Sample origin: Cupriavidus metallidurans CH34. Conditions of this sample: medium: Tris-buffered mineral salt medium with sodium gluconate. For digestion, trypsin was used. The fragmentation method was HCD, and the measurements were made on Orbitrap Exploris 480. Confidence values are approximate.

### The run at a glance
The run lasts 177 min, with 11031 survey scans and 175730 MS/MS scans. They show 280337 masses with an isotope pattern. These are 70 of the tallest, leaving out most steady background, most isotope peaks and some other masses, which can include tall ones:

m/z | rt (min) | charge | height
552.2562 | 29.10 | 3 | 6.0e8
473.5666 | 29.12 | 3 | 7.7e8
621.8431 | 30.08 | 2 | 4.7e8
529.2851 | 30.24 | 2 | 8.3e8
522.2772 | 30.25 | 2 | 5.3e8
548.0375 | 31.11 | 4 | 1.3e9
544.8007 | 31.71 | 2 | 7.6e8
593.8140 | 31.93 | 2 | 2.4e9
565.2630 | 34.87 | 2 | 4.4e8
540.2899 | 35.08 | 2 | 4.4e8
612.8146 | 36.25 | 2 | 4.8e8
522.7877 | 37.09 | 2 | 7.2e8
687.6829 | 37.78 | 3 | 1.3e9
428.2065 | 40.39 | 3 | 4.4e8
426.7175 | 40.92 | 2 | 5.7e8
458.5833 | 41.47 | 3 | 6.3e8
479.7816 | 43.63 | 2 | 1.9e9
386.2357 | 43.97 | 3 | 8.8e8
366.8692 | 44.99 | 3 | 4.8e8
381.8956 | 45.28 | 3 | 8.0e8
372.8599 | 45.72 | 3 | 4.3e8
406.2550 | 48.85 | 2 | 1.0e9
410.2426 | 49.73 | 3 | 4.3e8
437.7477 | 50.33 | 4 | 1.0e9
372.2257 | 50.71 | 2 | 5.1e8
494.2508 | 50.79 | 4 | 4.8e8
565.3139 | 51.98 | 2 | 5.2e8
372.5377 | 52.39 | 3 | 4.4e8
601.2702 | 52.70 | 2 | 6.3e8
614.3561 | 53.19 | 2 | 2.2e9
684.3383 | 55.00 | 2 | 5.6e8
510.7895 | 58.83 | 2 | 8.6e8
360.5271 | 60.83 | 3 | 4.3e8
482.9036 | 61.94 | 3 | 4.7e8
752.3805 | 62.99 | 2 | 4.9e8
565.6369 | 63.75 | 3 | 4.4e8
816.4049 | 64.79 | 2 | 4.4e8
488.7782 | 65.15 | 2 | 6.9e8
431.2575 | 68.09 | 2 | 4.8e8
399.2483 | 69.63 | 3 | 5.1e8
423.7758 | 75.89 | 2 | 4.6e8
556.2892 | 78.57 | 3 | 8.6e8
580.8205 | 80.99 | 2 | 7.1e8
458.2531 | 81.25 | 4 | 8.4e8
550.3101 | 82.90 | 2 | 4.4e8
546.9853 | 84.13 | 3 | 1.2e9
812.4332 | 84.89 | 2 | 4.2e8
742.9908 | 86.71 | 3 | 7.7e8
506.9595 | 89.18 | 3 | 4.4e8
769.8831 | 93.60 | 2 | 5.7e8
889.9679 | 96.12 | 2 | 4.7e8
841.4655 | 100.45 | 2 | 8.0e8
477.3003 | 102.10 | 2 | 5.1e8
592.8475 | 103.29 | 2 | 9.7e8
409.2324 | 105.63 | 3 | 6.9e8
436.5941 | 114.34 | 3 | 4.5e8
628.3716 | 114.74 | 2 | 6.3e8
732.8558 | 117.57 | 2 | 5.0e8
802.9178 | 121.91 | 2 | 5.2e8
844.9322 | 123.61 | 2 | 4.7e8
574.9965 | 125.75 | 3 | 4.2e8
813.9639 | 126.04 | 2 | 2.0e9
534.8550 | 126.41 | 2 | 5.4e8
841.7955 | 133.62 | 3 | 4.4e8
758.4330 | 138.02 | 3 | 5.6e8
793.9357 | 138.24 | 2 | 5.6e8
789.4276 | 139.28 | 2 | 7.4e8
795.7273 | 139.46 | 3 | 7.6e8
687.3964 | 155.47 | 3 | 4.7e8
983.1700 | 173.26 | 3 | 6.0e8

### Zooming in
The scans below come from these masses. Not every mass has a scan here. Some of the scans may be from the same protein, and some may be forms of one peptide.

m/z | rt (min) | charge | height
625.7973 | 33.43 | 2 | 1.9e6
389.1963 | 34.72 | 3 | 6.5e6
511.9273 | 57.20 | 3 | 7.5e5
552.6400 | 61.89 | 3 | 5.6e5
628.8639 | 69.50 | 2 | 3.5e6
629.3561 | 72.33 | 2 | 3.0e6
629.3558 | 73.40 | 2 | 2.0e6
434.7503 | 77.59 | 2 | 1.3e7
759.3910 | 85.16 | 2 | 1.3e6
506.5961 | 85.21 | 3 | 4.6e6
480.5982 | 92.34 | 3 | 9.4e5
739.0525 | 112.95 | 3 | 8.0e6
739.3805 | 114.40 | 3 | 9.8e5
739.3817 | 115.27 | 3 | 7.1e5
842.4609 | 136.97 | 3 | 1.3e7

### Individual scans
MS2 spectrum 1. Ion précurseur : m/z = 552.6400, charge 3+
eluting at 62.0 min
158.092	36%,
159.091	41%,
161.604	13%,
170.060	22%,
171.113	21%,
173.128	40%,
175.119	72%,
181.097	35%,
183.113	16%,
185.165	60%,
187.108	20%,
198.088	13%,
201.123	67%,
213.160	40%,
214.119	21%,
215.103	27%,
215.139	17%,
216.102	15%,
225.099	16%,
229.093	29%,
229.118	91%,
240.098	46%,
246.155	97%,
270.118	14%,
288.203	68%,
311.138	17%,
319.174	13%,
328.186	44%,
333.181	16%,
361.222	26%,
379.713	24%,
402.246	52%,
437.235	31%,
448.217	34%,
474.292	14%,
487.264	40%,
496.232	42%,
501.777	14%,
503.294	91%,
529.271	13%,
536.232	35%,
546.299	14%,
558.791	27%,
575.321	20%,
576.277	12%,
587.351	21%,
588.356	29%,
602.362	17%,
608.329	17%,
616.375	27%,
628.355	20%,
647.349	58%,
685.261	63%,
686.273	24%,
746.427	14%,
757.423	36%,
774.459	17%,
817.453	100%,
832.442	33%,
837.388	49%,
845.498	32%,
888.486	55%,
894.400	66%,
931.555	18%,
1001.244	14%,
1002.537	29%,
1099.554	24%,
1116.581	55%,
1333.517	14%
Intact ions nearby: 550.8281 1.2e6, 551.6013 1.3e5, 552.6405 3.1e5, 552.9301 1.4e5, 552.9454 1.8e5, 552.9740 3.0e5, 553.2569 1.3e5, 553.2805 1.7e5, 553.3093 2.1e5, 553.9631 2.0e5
Fragment annotation:
- y1 +R, 175.12
- y2 +A, 246.16
- y3 2+ +D, 181.10
- y4 +K[+57.0215], 546.30
- y5 +T, 647.35
- y7 +GI, 817.45
- y8 +A, 888.49
- y9 +N, 1002.54
- y9 2+, 501.78
- y10 +N, 1116.58
- y10 2+, 558.79
- y11 2+ +V, 608.33
- b2 +ID, 229.12
- b3 +V, 328.19
- y1-NH3, 158.09
- y4-NH3, 529.27
- y10-NH3, 1099.55
- a2, 201.12
Potential peptides:
1) IDVLVNNAGITK[+57.0215]DAR - 85%

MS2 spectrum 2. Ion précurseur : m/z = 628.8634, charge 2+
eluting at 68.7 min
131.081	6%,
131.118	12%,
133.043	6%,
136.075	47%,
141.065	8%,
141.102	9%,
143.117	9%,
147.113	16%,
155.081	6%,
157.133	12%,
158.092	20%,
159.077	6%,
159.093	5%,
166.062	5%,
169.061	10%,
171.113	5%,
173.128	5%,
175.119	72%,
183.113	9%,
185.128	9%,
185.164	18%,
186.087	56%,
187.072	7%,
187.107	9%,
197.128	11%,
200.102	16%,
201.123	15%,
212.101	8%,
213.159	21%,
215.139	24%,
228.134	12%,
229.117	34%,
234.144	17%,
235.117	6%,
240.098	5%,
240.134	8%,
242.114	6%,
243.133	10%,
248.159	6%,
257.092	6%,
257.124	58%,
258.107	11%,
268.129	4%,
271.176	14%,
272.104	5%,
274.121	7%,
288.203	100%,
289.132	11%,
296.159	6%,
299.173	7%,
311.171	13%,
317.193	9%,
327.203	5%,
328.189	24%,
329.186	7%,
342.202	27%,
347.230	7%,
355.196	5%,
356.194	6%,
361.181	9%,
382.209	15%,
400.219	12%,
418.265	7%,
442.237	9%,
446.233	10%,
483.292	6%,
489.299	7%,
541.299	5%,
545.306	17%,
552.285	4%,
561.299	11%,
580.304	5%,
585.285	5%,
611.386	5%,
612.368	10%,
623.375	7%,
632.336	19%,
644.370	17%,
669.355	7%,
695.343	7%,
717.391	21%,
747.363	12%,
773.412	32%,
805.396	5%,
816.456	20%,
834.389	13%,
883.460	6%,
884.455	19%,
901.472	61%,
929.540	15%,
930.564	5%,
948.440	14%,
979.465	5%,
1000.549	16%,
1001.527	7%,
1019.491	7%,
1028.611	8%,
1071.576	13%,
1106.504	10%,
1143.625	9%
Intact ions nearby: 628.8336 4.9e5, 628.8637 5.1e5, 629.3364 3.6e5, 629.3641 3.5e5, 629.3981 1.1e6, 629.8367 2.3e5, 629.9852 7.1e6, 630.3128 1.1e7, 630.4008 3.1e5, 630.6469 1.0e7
Compared with scan 1, the neutral mass is about 399.19 Da lighter. Shared peaks include scan 1's b2 and b3. Shifted by that mass: that scan's y4 to 147.11 (y1 here), y5 to 248.16 (y2 here), y7 to 418.27 (y4 here), y8 to 489.30 (y5 here), y10 to 717.39 (y7 here).
Fragment annotation:
- y1 +K, 147.11
- y2 +T, 248.16
- y4 +GI, 418.27
- y5 +A, 489.30
- y7 +NN, 717.39
- y8 +V, 816.46
- y9 +L, 929.54
- y10 +V, 1028.61
- y11 +D, 1143.63
- b2 +ID, 229.12
- b3 +V, 328.19
- y8-NH3 2+, 400.22
- a2, 201.12
Potential peptides:
1) IDVLVNNAGITK - 90%
Another precursor seems to contribute: ANAVQEVVEAAR (2+, m/z 628.83): y1 175.12, b2 186.09, b3 257.12, y3 317.19, b4 356.19, y4 446.23, y5 545.31, y6 644.37, y7 773.41, y8 901.47, y10 1071.58

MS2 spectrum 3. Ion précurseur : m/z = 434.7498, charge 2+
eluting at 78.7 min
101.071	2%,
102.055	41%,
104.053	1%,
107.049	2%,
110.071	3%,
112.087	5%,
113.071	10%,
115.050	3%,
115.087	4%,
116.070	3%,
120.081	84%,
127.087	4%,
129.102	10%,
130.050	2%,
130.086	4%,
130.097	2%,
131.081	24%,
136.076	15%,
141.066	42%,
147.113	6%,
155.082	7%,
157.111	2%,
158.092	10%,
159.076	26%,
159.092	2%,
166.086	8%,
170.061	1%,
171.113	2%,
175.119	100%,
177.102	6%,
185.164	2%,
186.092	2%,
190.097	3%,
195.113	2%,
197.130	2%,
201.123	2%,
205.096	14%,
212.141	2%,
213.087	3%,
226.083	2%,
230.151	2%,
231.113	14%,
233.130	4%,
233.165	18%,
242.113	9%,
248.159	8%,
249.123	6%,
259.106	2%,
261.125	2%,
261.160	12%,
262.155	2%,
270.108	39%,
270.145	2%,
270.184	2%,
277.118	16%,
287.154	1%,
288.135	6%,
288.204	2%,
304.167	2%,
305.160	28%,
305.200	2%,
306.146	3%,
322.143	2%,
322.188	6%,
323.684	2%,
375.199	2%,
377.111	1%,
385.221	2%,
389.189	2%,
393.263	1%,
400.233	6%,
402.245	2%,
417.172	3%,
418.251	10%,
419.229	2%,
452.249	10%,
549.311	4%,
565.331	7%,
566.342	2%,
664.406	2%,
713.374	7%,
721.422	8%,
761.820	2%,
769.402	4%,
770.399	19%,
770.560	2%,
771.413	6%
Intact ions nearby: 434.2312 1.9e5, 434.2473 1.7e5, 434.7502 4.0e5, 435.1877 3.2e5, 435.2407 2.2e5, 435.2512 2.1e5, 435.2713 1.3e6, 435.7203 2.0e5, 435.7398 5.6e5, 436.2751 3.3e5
Fragment annotation:
- y1 +K, 147.11
- y2 +T, 248.16
- y4 +GF, 452.25
- y5 +I, 565.33
- y6 +V, 664.41
- y7 +G, 721.42
- b2 +FG, 205.10
- b3 +V, 304.17
- y1-H2O, 129.10
- y1-NH3, 130.09
- y2-H2O, 230.15
- a2, 177.10
- internal GFT-H2O, 288.14
- internal GFT, 306.15
- internal IGFT, 419.23
- imm(F), 120.08
Potential peptides:
1) FGVIGFTK - 99%

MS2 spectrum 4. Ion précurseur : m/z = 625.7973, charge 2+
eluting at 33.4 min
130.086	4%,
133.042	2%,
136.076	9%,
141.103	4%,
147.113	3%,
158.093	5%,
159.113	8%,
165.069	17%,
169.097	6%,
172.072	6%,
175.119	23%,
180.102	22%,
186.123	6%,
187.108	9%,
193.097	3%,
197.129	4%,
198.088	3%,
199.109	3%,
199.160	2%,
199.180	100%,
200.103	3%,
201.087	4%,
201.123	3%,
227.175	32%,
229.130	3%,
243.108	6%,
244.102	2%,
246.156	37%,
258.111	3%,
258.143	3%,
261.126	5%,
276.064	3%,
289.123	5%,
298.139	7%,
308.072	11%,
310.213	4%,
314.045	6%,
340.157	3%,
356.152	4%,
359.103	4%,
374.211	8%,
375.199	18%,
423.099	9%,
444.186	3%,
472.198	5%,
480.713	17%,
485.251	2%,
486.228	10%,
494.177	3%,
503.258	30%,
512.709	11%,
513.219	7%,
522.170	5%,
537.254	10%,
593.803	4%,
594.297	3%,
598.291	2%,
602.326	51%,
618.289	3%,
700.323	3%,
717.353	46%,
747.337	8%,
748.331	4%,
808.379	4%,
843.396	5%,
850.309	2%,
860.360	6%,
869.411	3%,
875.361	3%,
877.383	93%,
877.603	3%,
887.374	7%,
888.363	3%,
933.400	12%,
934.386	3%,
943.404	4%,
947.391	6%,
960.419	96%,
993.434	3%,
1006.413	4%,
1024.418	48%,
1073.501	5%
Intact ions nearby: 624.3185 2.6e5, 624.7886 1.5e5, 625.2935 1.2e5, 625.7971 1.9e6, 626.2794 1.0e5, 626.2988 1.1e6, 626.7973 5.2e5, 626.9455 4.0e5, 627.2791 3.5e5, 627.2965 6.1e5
Fragment annotation:
- y1 +R, 175.12
- y2 +A, 246.16
- y3 +E, 375.20
- y4 +Q, 503.26
- y5 +V, 602.33
- y6 +D, 717.35
- y7 +C[+57.0215], 877.38
- y8 +M[+15.9949], 1024.42
- y8 2+, 512.71
- b2 +LI, 227.18
- b3 +M[+15.9949], 374.21
- b6 +C[+57.0215]DV, 748.33
- y1-NH3, 158.09
- y2-NH3, 229.13
- y4-H2O, 485.25
- y4-NH3, 486.23
- y6-NH3, 700.32
- y7-NH3, 860.36
- y8-CH4SO, 960.42
- y8-H2O, 1006.41
- y8-CH4SO 2+, 480.71
- y9-CH4SO, 1073.50
- b3-CH4SO, 310.21
- a2, 199.18
- internal EA, 201.09
- internal QE, 258.11
- internal IM[+15.9949], 261.13
- internal C[+57.0215]D, 276.06
- internal M[+15.9949]C[+57.0215], 308.07
- internal M[+15.9949]C[+57.0215]D, 423.10
- internal M[+15.9949]C[+57.0215]DV, 522.17
- imm(C(cam)), 133.04
Potential peptides:
1) LIM[+15.9949]C[+57.0215]DVQEAR - 99%

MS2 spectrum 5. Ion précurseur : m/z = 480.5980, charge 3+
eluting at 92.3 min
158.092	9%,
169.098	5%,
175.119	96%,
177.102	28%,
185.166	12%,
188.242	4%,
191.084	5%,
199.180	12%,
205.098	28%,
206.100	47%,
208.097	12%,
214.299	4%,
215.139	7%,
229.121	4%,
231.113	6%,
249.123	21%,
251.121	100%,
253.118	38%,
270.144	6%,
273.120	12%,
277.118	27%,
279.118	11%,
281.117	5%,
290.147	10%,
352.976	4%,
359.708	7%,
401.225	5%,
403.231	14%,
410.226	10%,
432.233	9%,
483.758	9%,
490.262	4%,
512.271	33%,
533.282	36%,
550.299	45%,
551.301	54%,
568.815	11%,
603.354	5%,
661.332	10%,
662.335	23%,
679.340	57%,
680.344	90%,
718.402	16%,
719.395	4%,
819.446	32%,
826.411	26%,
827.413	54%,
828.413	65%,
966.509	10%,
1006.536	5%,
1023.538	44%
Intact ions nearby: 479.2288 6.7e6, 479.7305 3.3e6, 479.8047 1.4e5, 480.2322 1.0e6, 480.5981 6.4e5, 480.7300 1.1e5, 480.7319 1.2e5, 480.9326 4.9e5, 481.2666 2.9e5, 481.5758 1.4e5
Relative to scan 3, this peptide measures about 571.29 Da heavier. The peaks in common include that scan's b2. Moved by the same mass: scan 3's y1 to 718.40 (y5 here), y2 to 819.45 (y6 here), y4 to 1023.54 (y8 here).
Fragment annotation:
- y1 +R, 175.12
- y3 +WA, 432.23
- y4 +T, 533.28
- y5 +K[+57.0215], 718.40
- y5 2+, 359.71
- y6 +T, 819.45
- y6 2+, 410.23
- y7 +F, 966.51
- y7 2+, 483.76
- y8 +G, 1023.54
- y8 2+, 512.27
- y9 2+ +I, 568.82
- b2 +FG, 205.10
- y1-NH3, 158.09
- y6-H2O 2+, 401.23
- a2, 177.10
Potential peptides:
1) FGVIGFTK[+57.0215]TWAR - 90%

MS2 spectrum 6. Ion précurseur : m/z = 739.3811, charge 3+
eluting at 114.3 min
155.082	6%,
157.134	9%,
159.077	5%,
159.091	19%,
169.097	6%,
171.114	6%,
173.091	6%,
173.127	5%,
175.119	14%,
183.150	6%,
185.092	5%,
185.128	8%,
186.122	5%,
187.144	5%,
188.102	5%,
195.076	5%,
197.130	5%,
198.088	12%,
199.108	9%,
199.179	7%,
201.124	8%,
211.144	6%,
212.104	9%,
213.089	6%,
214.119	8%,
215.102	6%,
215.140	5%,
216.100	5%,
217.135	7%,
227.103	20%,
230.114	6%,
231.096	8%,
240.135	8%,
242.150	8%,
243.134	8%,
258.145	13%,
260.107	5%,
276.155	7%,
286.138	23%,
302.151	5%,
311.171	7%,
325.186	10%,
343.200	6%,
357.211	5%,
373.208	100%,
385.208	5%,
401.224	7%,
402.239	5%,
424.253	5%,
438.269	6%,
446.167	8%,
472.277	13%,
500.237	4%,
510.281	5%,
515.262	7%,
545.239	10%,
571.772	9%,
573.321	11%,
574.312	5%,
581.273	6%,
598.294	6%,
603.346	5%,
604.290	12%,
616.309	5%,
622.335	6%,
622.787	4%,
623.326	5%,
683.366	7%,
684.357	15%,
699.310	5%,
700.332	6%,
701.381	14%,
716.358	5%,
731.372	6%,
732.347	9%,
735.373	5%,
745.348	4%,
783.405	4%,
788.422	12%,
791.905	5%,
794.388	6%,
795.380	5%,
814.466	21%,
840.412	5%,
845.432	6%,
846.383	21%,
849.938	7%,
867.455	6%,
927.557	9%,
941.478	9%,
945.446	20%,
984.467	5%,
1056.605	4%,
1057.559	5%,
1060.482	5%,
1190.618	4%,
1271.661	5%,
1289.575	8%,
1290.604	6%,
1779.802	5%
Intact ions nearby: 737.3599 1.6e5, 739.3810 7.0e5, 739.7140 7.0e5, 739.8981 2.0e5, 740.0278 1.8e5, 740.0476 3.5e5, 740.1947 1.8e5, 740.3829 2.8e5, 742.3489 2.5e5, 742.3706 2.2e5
Fragment annotation:
- y2 +EK, 276.16
- y3 +P, 373.21
- y4 +V, 472.28
- y5 +T, 573.32
- y6 +Q, 701.38
- y7 +L, 814.47
- y8 +I, 927.56
- y9 +E, 1056.61
- b2 +VN[+0.9840], 215.10
- b3 +A, 286.14
- b4 +V, 385.21
- b5 +C[+57.0215], 545.24
- b7 +PG, 699.31
- b8 +F, 846.38
- b9 +V, 945.45
- b12 +NTE, 1289.58
- y6-H2O, 683.37
- y6-NH3, 684.36
- a3, 258.15
- a4, 357.21
- internal PGF, 302.15
- internal LQT-H2O, 325.19
- internal LQT, 343.20
- internal N[+0.9840]AVC[+57.0215], 446.17
- internal PGFVN, 515.26
- internal PGFVNT, 616.31
Potential peptides:
1) VN[+0.9840]AVC[+57.0215]PGFVNTEILQTVPEK - 95%

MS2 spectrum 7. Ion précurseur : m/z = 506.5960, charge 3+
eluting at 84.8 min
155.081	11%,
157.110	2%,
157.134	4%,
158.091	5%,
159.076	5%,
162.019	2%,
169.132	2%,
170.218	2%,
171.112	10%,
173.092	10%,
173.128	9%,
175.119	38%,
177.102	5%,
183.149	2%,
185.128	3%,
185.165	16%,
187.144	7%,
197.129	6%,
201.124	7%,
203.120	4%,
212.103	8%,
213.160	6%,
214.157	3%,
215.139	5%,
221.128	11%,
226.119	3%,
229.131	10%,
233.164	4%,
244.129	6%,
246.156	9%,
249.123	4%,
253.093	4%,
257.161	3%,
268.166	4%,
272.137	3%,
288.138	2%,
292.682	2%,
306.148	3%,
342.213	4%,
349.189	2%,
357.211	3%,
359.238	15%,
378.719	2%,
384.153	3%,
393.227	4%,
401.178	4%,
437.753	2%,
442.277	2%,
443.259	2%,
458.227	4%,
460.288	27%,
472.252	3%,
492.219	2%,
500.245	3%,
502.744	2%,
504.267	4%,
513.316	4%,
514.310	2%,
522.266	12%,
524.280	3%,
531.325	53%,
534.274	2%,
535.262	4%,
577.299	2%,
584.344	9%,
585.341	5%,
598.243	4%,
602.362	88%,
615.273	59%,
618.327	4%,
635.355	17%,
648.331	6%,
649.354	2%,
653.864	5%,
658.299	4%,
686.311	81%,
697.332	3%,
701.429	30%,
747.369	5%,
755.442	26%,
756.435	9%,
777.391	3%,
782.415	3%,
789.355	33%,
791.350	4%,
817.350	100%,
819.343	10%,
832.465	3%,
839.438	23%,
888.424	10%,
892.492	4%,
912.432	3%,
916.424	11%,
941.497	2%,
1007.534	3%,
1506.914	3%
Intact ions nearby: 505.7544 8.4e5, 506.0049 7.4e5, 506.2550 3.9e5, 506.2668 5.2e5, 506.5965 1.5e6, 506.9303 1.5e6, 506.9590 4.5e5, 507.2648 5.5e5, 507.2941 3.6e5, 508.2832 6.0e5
Fragment annotation:
- y1 +R, 175.12
- y2 +A, 246.16
- y3 +L, 359.24
- y4 +T, 460.29
- y5 +A, 531.33
- y6 +A, 602.36
- y7 +V, 701.43
- y8 +M, 832.47
- b2 +RD, 272.14
- b3 +E, 401.18
- b4 +V, 500.25
- b5 +D, 615.27
- b6 +A, 686.31
- b7 +M, 817.35
- b8 +V, 916.42
- y1-H2O, 157.11
- y1-NH3, 158.09
- y2-NH3, 229.13
- y3-NH3, 342.21
- y4-H2O, 442.28
- y4-NH3, 443.26
- y5-H2O, 513.32
- y5-H2O 2+, 257.16
- y6-NH3, 585.34
- y6-H2O 2+, 292.68
- b3-NH3, 384.15
- b5-NH3, 598.24
- a4, 472.25
- a7, 789.36
- a8, 888.42
- internal AT-H2O, 155.08
- internal LA-CO, 157.13
- internal VA, 171.11
- internal AT, 173.09
- internal LA, 185.13
- internal TL-CO, 187.14
- internal TL-H2O, 197.13
- internal TL, 215.14
- internal AAT-H2O, 226.12
- internal AAT, 244.13
- internal AATL, 357.21
Potential peptides:
1) RDEVDAMVAATLAR - 99%

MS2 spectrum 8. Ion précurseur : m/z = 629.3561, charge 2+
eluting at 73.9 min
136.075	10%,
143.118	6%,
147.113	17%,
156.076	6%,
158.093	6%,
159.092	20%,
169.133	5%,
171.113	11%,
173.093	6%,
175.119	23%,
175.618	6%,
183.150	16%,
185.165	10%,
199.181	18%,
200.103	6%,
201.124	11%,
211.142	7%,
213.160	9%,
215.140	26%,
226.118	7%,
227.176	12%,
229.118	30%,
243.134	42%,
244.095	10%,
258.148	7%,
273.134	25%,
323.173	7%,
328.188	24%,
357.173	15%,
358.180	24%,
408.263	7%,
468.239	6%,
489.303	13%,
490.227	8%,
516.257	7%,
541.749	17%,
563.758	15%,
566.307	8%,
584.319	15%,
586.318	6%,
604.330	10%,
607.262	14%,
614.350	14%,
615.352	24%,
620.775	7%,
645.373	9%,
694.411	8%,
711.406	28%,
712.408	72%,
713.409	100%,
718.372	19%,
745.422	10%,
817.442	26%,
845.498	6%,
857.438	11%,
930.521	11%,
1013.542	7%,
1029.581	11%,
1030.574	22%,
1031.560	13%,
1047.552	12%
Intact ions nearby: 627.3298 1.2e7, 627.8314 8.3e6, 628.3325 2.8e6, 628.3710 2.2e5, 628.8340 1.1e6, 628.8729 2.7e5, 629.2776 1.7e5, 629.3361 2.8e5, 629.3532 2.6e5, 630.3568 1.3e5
Relative to scan 2, the neutral mass is about 0.99 Da heavier. Recurring here: that scan's b2, b3, y1 and y5. Shifted by that mass: that scan's y7 to 718.37, y8 to 817.44, y9 to 930.52.
Fragment annotation:
- y1 +K, 147.11
- y5, 489.30
- y6 +N[+0.9840], 604.33
- y7 +N, 718.37
- y8 +V, 817.44
- y9 +L, 930.52
- b2 +ID, 229.12
- b3 +V, 328.19
- y6-H2O, 586.32
- a2, 201.12
Potential peptides:
1) IDVLVNN[+0.9840]AGITK - 90%
2) IDVLVN[+0.9840]NAGITK - 10%
The fragments leave the site open.

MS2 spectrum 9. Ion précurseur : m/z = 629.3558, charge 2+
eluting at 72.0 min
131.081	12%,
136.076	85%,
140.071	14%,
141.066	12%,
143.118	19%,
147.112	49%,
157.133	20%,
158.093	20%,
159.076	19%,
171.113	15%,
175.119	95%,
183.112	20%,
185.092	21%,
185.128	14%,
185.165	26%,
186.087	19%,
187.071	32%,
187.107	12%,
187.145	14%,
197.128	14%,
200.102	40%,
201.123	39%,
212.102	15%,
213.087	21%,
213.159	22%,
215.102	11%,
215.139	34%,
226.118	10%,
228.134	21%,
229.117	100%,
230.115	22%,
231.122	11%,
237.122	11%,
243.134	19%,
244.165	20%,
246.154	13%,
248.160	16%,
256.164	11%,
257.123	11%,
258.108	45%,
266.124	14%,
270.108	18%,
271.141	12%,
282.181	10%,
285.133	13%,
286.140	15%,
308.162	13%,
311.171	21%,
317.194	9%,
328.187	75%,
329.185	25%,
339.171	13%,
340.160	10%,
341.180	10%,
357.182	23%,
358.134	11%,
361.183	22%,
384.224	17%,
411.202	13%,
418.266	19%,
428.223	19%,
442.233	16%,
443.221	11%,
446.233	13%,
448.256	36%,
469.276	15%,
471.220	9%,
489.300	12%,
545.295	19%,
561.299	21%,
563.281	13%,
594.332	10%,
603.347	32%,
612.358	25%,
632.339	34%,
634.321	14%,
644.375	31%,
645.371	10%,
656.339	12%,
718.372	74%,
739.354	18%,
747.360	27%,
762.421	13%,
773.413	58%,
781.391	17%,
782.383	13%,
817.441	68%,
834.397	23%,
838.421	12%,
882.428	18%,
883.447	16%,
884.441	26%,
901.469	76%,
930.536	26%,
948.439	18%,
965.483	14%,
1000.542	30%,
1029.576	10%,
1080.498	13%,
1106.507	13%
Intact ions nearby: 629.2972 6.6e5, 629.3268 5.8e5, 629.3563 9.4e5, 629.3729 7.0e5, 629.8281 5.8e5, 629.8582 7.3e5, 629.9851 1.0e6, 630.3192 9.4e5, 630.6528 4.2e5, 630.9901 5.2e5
Same precursor as scan 8, but 2 min earlier. A modification may sit on another residue here, which would move the fragments between the two sites. Shared peaks include scan 8's b2, b3, y1, y5, y7, y8 and y9.
Fragment annotation:
- y1 +K, 147.11
- y2 +T, 248.16
- y4 +GI, 418.27
- y5 +A, 489.30
- y6 +N, 603.35
- y7 +N[+0.9840], 718.37
- y8 +V, 817.44
- y9 +L, 930.54
- y10 +V, 1029.58
- b2 +ID, 229.12
- b3 +V, 328.19
- a2, 201.12
- internal N[+0.9840]NAG, 358.13
- internal LVN[+0.9840]N, 442.23
Potential peptides:
1) IDVLVN[+0.9840]NAGITK - 95%
2) IDVLVNN[+0.9840]AGITK - 5%
The fragments leave the site open.

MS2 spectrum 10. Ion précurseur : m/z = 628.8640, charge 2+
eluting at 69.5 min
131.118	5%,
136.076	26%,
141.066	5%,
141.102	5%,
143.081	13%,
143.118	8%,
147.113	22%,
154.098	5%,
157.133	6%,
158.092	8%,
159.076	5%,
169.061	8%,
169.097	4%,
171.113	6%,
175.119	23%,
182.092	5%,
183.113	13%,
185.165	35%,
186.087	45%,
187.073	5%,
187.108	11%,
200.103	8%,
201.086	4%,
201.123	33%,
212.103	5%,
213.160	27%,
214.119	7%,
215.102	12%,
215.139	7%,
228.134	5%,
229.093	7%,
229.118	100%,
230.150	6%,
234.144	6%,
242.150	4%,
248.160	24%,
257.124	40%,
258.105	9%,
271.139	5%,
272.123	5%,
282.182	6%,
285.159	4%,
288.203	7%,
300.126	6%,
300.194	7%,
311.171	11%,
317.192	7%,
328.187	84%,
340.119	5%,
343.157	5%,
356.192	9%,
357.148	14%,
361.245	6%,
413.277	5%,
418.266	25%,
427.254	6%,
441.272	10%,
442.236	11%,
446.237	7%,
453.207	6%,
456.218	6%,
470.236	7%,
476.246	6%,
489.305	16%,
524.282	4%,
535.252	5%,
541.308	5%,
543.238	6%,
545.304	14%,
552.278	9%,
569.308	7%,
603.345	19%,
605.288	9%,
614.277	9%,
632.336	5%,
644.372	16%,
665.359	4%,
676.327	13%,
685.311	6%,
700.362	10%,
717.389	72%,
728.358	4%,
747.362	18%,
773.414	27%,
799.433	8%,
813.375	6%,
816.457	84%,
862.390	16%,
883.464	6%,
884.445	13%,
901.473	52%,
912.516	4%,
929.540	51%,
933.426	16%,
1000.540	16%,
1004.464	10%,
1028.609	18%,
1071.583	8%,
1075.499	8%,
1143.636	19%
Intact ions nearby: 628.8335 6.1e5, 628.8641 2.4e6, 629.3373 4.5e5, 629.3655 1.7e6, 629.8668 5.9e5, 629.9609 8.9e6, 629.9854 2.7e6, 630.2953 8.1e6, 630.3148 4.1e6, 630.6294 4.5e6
Same precursor as scan 2. Shared peaks include that scan's y2, y4, y5, y7, y8, y9, y10 and y11.
Fragment annotation:
- y1 +K, 147.11
- y2 +T, 248.16
- y3 +I, 361.25
- y4 +G, 418.27
- y5 +A, 489.31
- y6 +N, 603.35
- y7 +N, 717.39
- y8 +V, 816.46
- y9 +L, 929.54
- y10 +V, 1028.61
- y11 +D, 1143.64
- b2 +ID, 229.12
- b3 +V, 328.19
- b4 +L, 441.27
- y2-H2O, 230.15
- y7-NH3, 700.36
- y8-NH3, 799.43
- y9-NH3, 912.52
- a2, 201.12
- a3, 300.19
- a4, 413.28
- internal GI-CO, 143.12
- internal GI, 171.11
- internal VL-CO, 185.17
- internal DV-CO, 187.11
- internal VL, 213.16
- internal VN, 214.12
- internal DV, 215.10
- internal IT, 215.14
- internal NN, 229.09
- internal AGI, 242.15
- internal DVLV, 427.25
Potential peptides:
1) IDVLVNNAGITK - 99%
Another precursor seems to contribute: ANAVQEVVEAAR (2+, m/z 628.83): y1 175.12, b2 186.09, b3 257.12, y3 317.19, b4 356.19, y4 446.24, y5 545.30, y6 644.37, y7 773.41, y8 901.47, y9 1000.54, y10 1071.58

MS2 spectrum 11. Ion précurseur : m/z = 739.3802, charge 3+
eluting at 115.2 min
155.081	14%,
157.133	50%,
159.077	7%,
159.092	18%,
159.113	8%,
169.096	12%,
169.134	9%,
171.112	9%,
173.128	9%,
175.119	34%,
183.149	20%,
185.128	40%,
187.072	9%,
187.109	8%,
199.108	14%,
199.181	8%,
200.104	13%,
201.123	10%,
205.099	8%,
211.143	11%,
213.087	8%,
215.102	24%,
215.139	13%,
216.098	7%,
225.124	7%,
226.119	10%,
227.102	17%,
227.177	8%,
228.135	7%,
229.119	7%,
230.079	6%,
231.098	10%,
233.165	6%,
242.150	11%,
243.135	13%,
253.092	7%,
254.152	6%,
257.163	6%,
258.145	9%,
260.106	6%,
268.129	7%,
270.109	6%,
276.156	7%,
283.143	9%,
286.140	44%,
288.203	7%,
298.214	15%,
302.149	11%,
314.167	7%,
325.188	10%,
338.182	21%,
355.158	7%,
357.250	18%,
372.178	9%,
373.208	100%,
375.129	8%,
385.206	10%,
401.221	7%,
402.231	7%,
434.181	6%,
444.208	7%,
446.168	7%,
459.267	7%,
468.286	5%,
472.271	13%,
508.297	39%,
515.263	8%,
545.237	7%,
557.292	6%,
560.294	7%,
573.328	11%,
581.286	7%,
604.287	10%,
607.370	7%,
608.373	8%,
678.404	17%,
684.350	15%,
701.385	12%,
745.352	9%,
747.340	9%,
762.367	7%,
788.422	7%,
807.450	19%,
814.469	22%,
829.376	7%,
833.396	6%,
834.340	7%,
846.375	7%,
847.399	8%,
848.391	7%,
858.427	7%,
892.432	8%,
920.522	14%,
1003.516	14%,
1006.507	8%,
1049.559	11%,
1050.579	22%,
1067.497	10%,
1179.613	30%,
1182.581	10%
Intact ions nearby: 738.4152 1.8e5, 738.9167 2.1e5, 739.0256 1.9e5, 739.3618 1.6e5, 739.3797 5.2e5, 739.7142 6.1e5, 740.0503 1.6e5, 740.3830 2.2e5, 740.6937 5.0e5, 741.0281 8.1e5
Same precursor as scan 6. Recurring here: scan 6's b5, b8, y2, y3, y4, y5, y6 and y7.
Fragment annotation:
- y2 +EK, 276.16
- y3 +P, 373.21
- y3 2+, 187.11
- y4 +V, 472.27
- y5 +T, 573.33
- y6 +Q, 701.39
- y7 +L, 814.47
- b2 +VN[+0.9840], 215.10
- b3 +A, 286.14
- b4 +V, 385.21
- b5 +C[+57.0215], 545.24
- b8 +PGF, 846.38
- y6-NH3, 684.35
- b3-H2O, 268.13
- a3, 258.15
- internal PGF, 302.15
- internal PGFV, 401.22
- internal VNTE, 444.21
- internal N[+0.9840]AVC[+57.0215], 446.17
- internal PGFVN, 515.26
Potential peptides:
1) VN[+0.9840]AVC[+57.0215]PGFVNTEILQTVPEK - 98%

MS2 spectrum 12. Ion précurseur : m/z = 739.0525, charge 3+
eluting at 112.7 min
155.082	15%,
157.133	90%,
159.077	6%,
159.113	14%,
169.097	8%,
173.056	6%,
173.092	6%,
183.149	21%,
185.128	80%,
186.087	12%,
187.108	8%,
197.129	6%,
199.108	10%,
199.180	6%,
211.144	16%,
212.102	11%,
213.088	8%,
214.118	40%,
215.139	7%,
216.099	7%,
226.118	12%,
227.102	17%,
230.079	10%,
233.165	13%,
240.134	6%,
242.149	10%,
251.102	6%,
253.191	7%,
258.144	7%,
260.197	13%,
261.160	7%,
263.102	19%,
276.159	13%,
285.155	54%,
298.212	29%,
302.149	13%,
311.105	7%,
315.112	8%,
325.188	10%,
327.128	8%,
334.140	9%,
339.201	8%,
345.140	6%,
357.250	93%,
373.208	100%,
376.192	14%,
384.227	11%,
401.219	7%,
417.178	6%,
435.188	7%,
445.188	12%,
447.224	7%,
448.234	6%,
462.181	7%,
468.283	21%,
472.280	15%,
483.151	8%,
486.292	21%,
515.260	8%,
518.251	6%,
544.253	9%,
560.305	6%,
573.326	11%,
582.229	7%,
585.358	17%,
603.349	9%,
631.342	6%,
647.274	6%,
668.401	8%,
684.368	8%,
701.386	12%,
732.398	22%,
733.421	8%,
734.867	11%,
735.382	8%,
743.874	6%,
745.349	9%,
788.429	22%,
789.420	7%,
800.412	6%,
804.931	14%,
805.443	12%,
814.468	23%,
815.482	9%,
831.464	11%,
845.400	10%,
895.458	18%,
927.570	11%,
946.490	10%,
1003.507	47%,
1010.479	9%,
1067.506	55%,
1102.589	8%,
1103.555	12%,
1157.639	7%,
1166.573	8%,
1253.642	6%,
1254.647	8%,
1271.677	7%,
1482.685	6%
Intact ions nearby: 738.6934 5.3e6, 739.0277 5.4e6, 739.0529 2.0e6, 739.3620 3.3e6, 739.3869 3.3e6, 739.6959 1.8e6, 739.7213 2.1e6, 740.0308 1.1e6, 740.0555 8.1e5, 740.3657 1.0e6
Relative to scan 11, this peptide measures about 0.98 Da lighter. The peaks in common include that scan's y2, y3, y3 2+, y4, y5, y6 and y7. Shifted by that mass: that scan's b2 to 214.12, b3 to 285.16, b4 to 384.23, b5 to 544.25, b8 to 845.40.
Fragment annotation:
- y2 +EK, 276.16
- y3 +P, 373.21
- y3 2+, 187.11
- y4 +V, 472.28
- y5 +T, 573.33
- y6 +Q, 701.39
- y7 +L, 814.47
- y10 +TEI, 1157.64
- y11 +N, 1271.68
- b2 +VN, 214.12
- b3 +A, 285.16
- b4 +V, 384.23
- b5 +C[+57.0215], 544.25
- b8 +PGF, 845.40
- y2-H2O, 258.14
- y6-NH3, 684.37
- y11-NH3, 1254.65
- internal PGF, 302.15
- internal C[+57.0215]PG, 315.11
- internal NTE-H2O, 327.13
- internal NTE, 345.14
- internal PGFV, 401.22
- internal NAVC[+57.0215], 445.19
- internal C[+57.0215]PGF, 462.18
- internal PGFVN, 515.26
Potential peptides:
1) VNAVC[+57.0215]PGFVNTEILQTVPEK - 99%

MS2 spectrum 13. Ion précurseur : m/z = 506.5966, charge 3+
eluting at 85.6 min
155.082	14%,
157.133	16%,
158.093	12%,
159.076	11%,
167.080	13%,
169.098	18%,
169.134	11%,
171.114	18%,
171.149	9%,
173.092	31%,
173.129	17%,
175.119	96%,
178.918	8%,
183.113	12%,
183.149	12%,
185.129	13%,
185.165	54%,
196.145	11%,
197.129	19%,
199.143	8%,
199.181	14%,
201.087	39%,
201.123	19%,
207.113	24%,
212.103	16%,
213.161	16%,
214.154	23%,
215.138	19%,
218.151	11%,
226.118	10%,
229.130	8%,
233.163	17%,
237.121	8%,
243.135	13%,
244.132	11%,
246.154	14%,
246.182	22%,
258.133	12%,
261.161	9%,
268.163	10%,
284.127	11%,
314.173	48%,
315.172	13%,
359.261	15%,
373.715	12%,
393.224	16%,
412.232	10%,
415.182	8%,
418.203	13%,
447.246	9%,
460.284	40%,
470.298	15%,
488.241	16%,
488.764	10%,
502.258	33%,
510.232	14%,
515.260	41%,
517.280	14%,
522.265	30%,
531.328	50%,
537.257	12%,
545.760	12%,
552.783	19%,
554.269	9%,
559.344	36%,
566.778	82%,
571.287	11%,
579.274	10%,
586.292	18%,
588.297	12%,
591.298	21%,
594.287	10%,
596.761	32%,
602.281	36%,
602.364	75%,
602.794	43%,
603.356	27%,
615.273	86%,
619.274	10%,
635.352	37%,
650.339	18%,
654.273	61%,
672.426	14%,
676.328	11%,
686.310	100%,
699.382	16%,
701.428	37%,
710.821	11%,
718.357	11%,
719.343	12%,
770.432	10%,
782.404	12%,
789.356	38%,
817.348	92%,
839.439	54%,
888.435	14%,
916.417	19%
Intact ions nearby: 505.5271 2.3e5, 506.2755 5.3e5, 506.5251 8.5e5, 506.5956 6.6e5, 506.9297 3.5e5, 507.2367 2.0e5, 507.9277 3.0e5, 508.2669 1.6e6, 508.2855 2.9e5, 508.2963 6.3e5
The same precursor as scan 7. The peaks in common include that scan's b7, b8, y1, y2, y4, y5, y6 and y7.
Fragment annotation:
- y1 +R, 175.12
- y2 +A, 246.15
- y4 +TL, 460.28
- y5 +A, 531.33
- y6 +A, 602.36
- y7 +V, 701.43
- b5, 615.27
- b6 +A, 686.31
- b7 +M, 817.35
- b8 +V, 916.42
- y1-NH3, 158.09
- y2-NH3, 229.13
- a7, 789.36
- internal EVDA, 415.18
Potential peptides:
1) RDEVDAMVAATLAR - 99%

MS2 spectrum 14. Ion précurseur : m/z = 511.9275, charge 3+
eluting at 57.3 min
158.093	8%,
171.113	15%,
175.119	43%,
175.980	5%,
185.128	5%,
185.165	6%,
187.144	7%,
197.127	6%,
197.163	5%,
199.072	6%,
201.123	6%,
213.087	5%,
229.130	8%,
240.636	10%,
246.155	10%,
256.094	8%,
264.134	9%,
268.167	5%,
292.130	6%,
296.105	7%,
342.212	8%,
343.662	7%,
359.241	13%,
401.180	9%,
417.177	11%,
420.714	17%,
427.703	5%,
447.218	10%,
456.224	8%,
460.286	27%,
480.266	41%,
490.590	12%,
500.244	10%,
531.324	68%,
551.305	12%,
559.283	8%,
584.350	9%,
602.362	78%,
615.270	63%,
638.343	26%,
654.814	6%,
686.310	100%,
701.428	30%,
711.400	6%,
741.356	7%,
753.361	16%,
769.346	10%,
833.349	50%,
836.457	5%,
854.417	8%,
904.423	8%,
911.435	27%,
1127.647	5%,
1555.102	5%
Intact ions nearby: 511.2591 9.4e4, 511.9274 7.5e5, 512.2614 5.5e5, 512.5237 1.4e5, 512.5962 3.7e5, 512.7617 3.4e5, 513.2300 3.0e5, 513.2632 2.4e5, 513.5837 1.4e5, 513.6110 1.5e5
Against scan 13, the neutral mass is about 15.99 Da heavier. The peaks in common include scan 13's b5, b6, y1, y2, y4, y5, y6 and y7. Moved by the same mass: that scan's b7 to 833.35.
Fragment annotation:
- y1 +R, 175.12
- y2 +A, 246.16
- y3 +L, 359.24
- y4 +T, 460.29
- y5 +A, 531.32
- y6 +A, 602.36
- y7 +V, 701.43
- b3 +RDE, 401.18
- b4 +V, 500.24
- b5 +D, 615.27
- b6 +A, 686.31
- b6 2+, 343.66
- b7 +M[+15.9949], 833.35
- b7 2+, 417.18
- y1-NH3, 158.09
- y2-NH3, 229.13
- y3-NH3, 342.21
- y6-H2O, 584.35
- b7-CH4SO, 769.35
- internal VA, 171.11
- internal LA, 185.13
Potential peptides:
1) RDEVDAM[+15.9949]VAATLAR - 99%

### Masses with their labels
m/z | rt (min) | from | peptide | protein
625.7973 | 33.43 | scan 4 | LIM[+15.9949]C[+57.0215]DVQEAR | fabG
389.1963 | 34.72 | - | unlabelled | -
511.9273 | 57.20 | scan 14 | RDEVDAM[+15.9949]VAATLAR | fabG
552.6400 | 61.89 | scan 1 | IDVLVNNAGITK[+57.0215]DAR | fabG
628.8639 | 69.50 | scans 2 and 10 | IDVLVNNAGITK | fabG
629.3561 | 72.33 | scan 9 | IDVLVN[+0.9840]NAGITK (site uncertain) | fabG
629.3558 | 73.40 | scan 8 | IDVLVNN[+0.9840]AGITK (site uncertain) | fabG
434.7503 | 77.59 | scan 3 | FGVIGFTK | fabG
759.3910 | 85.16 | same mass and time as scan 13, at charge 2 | RDEVDAMVAATLAR | fabG
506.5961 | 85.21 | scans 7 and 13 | RDEVDAMVAATLAR | fabG
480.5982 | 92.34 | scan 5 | FGVIGFTK[+57.0215]TWAR | fabG
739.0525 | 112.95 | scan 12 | VNAVC[+57.0215]PGFVNTEILQTVPEK | fabG
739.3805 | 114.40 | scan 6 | VN[+0.9840]AVC[+57.0215]PGFVNTEILQTVPEK | fabG
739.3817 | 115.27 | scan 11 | VN[+0.9840]AVC[+57.0215]PGFVNTEILQTVPEK | fabG
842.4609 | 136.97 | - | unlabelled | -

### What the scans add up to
- Scans 1, 2, 3, 4, 5, 6, 7, 8, 9, 10, 11, 12, 13 and 14: 7 peptides of 3-oxoacyl-(Acyl-carrier-protein) reductase (3-ketoacyl-acyl carrier protein reductase) (fabG, Q1LIU7). These scans cover residues 32-41, 66-79, 83-97, 159-170 and 179-198 of its 246 residues.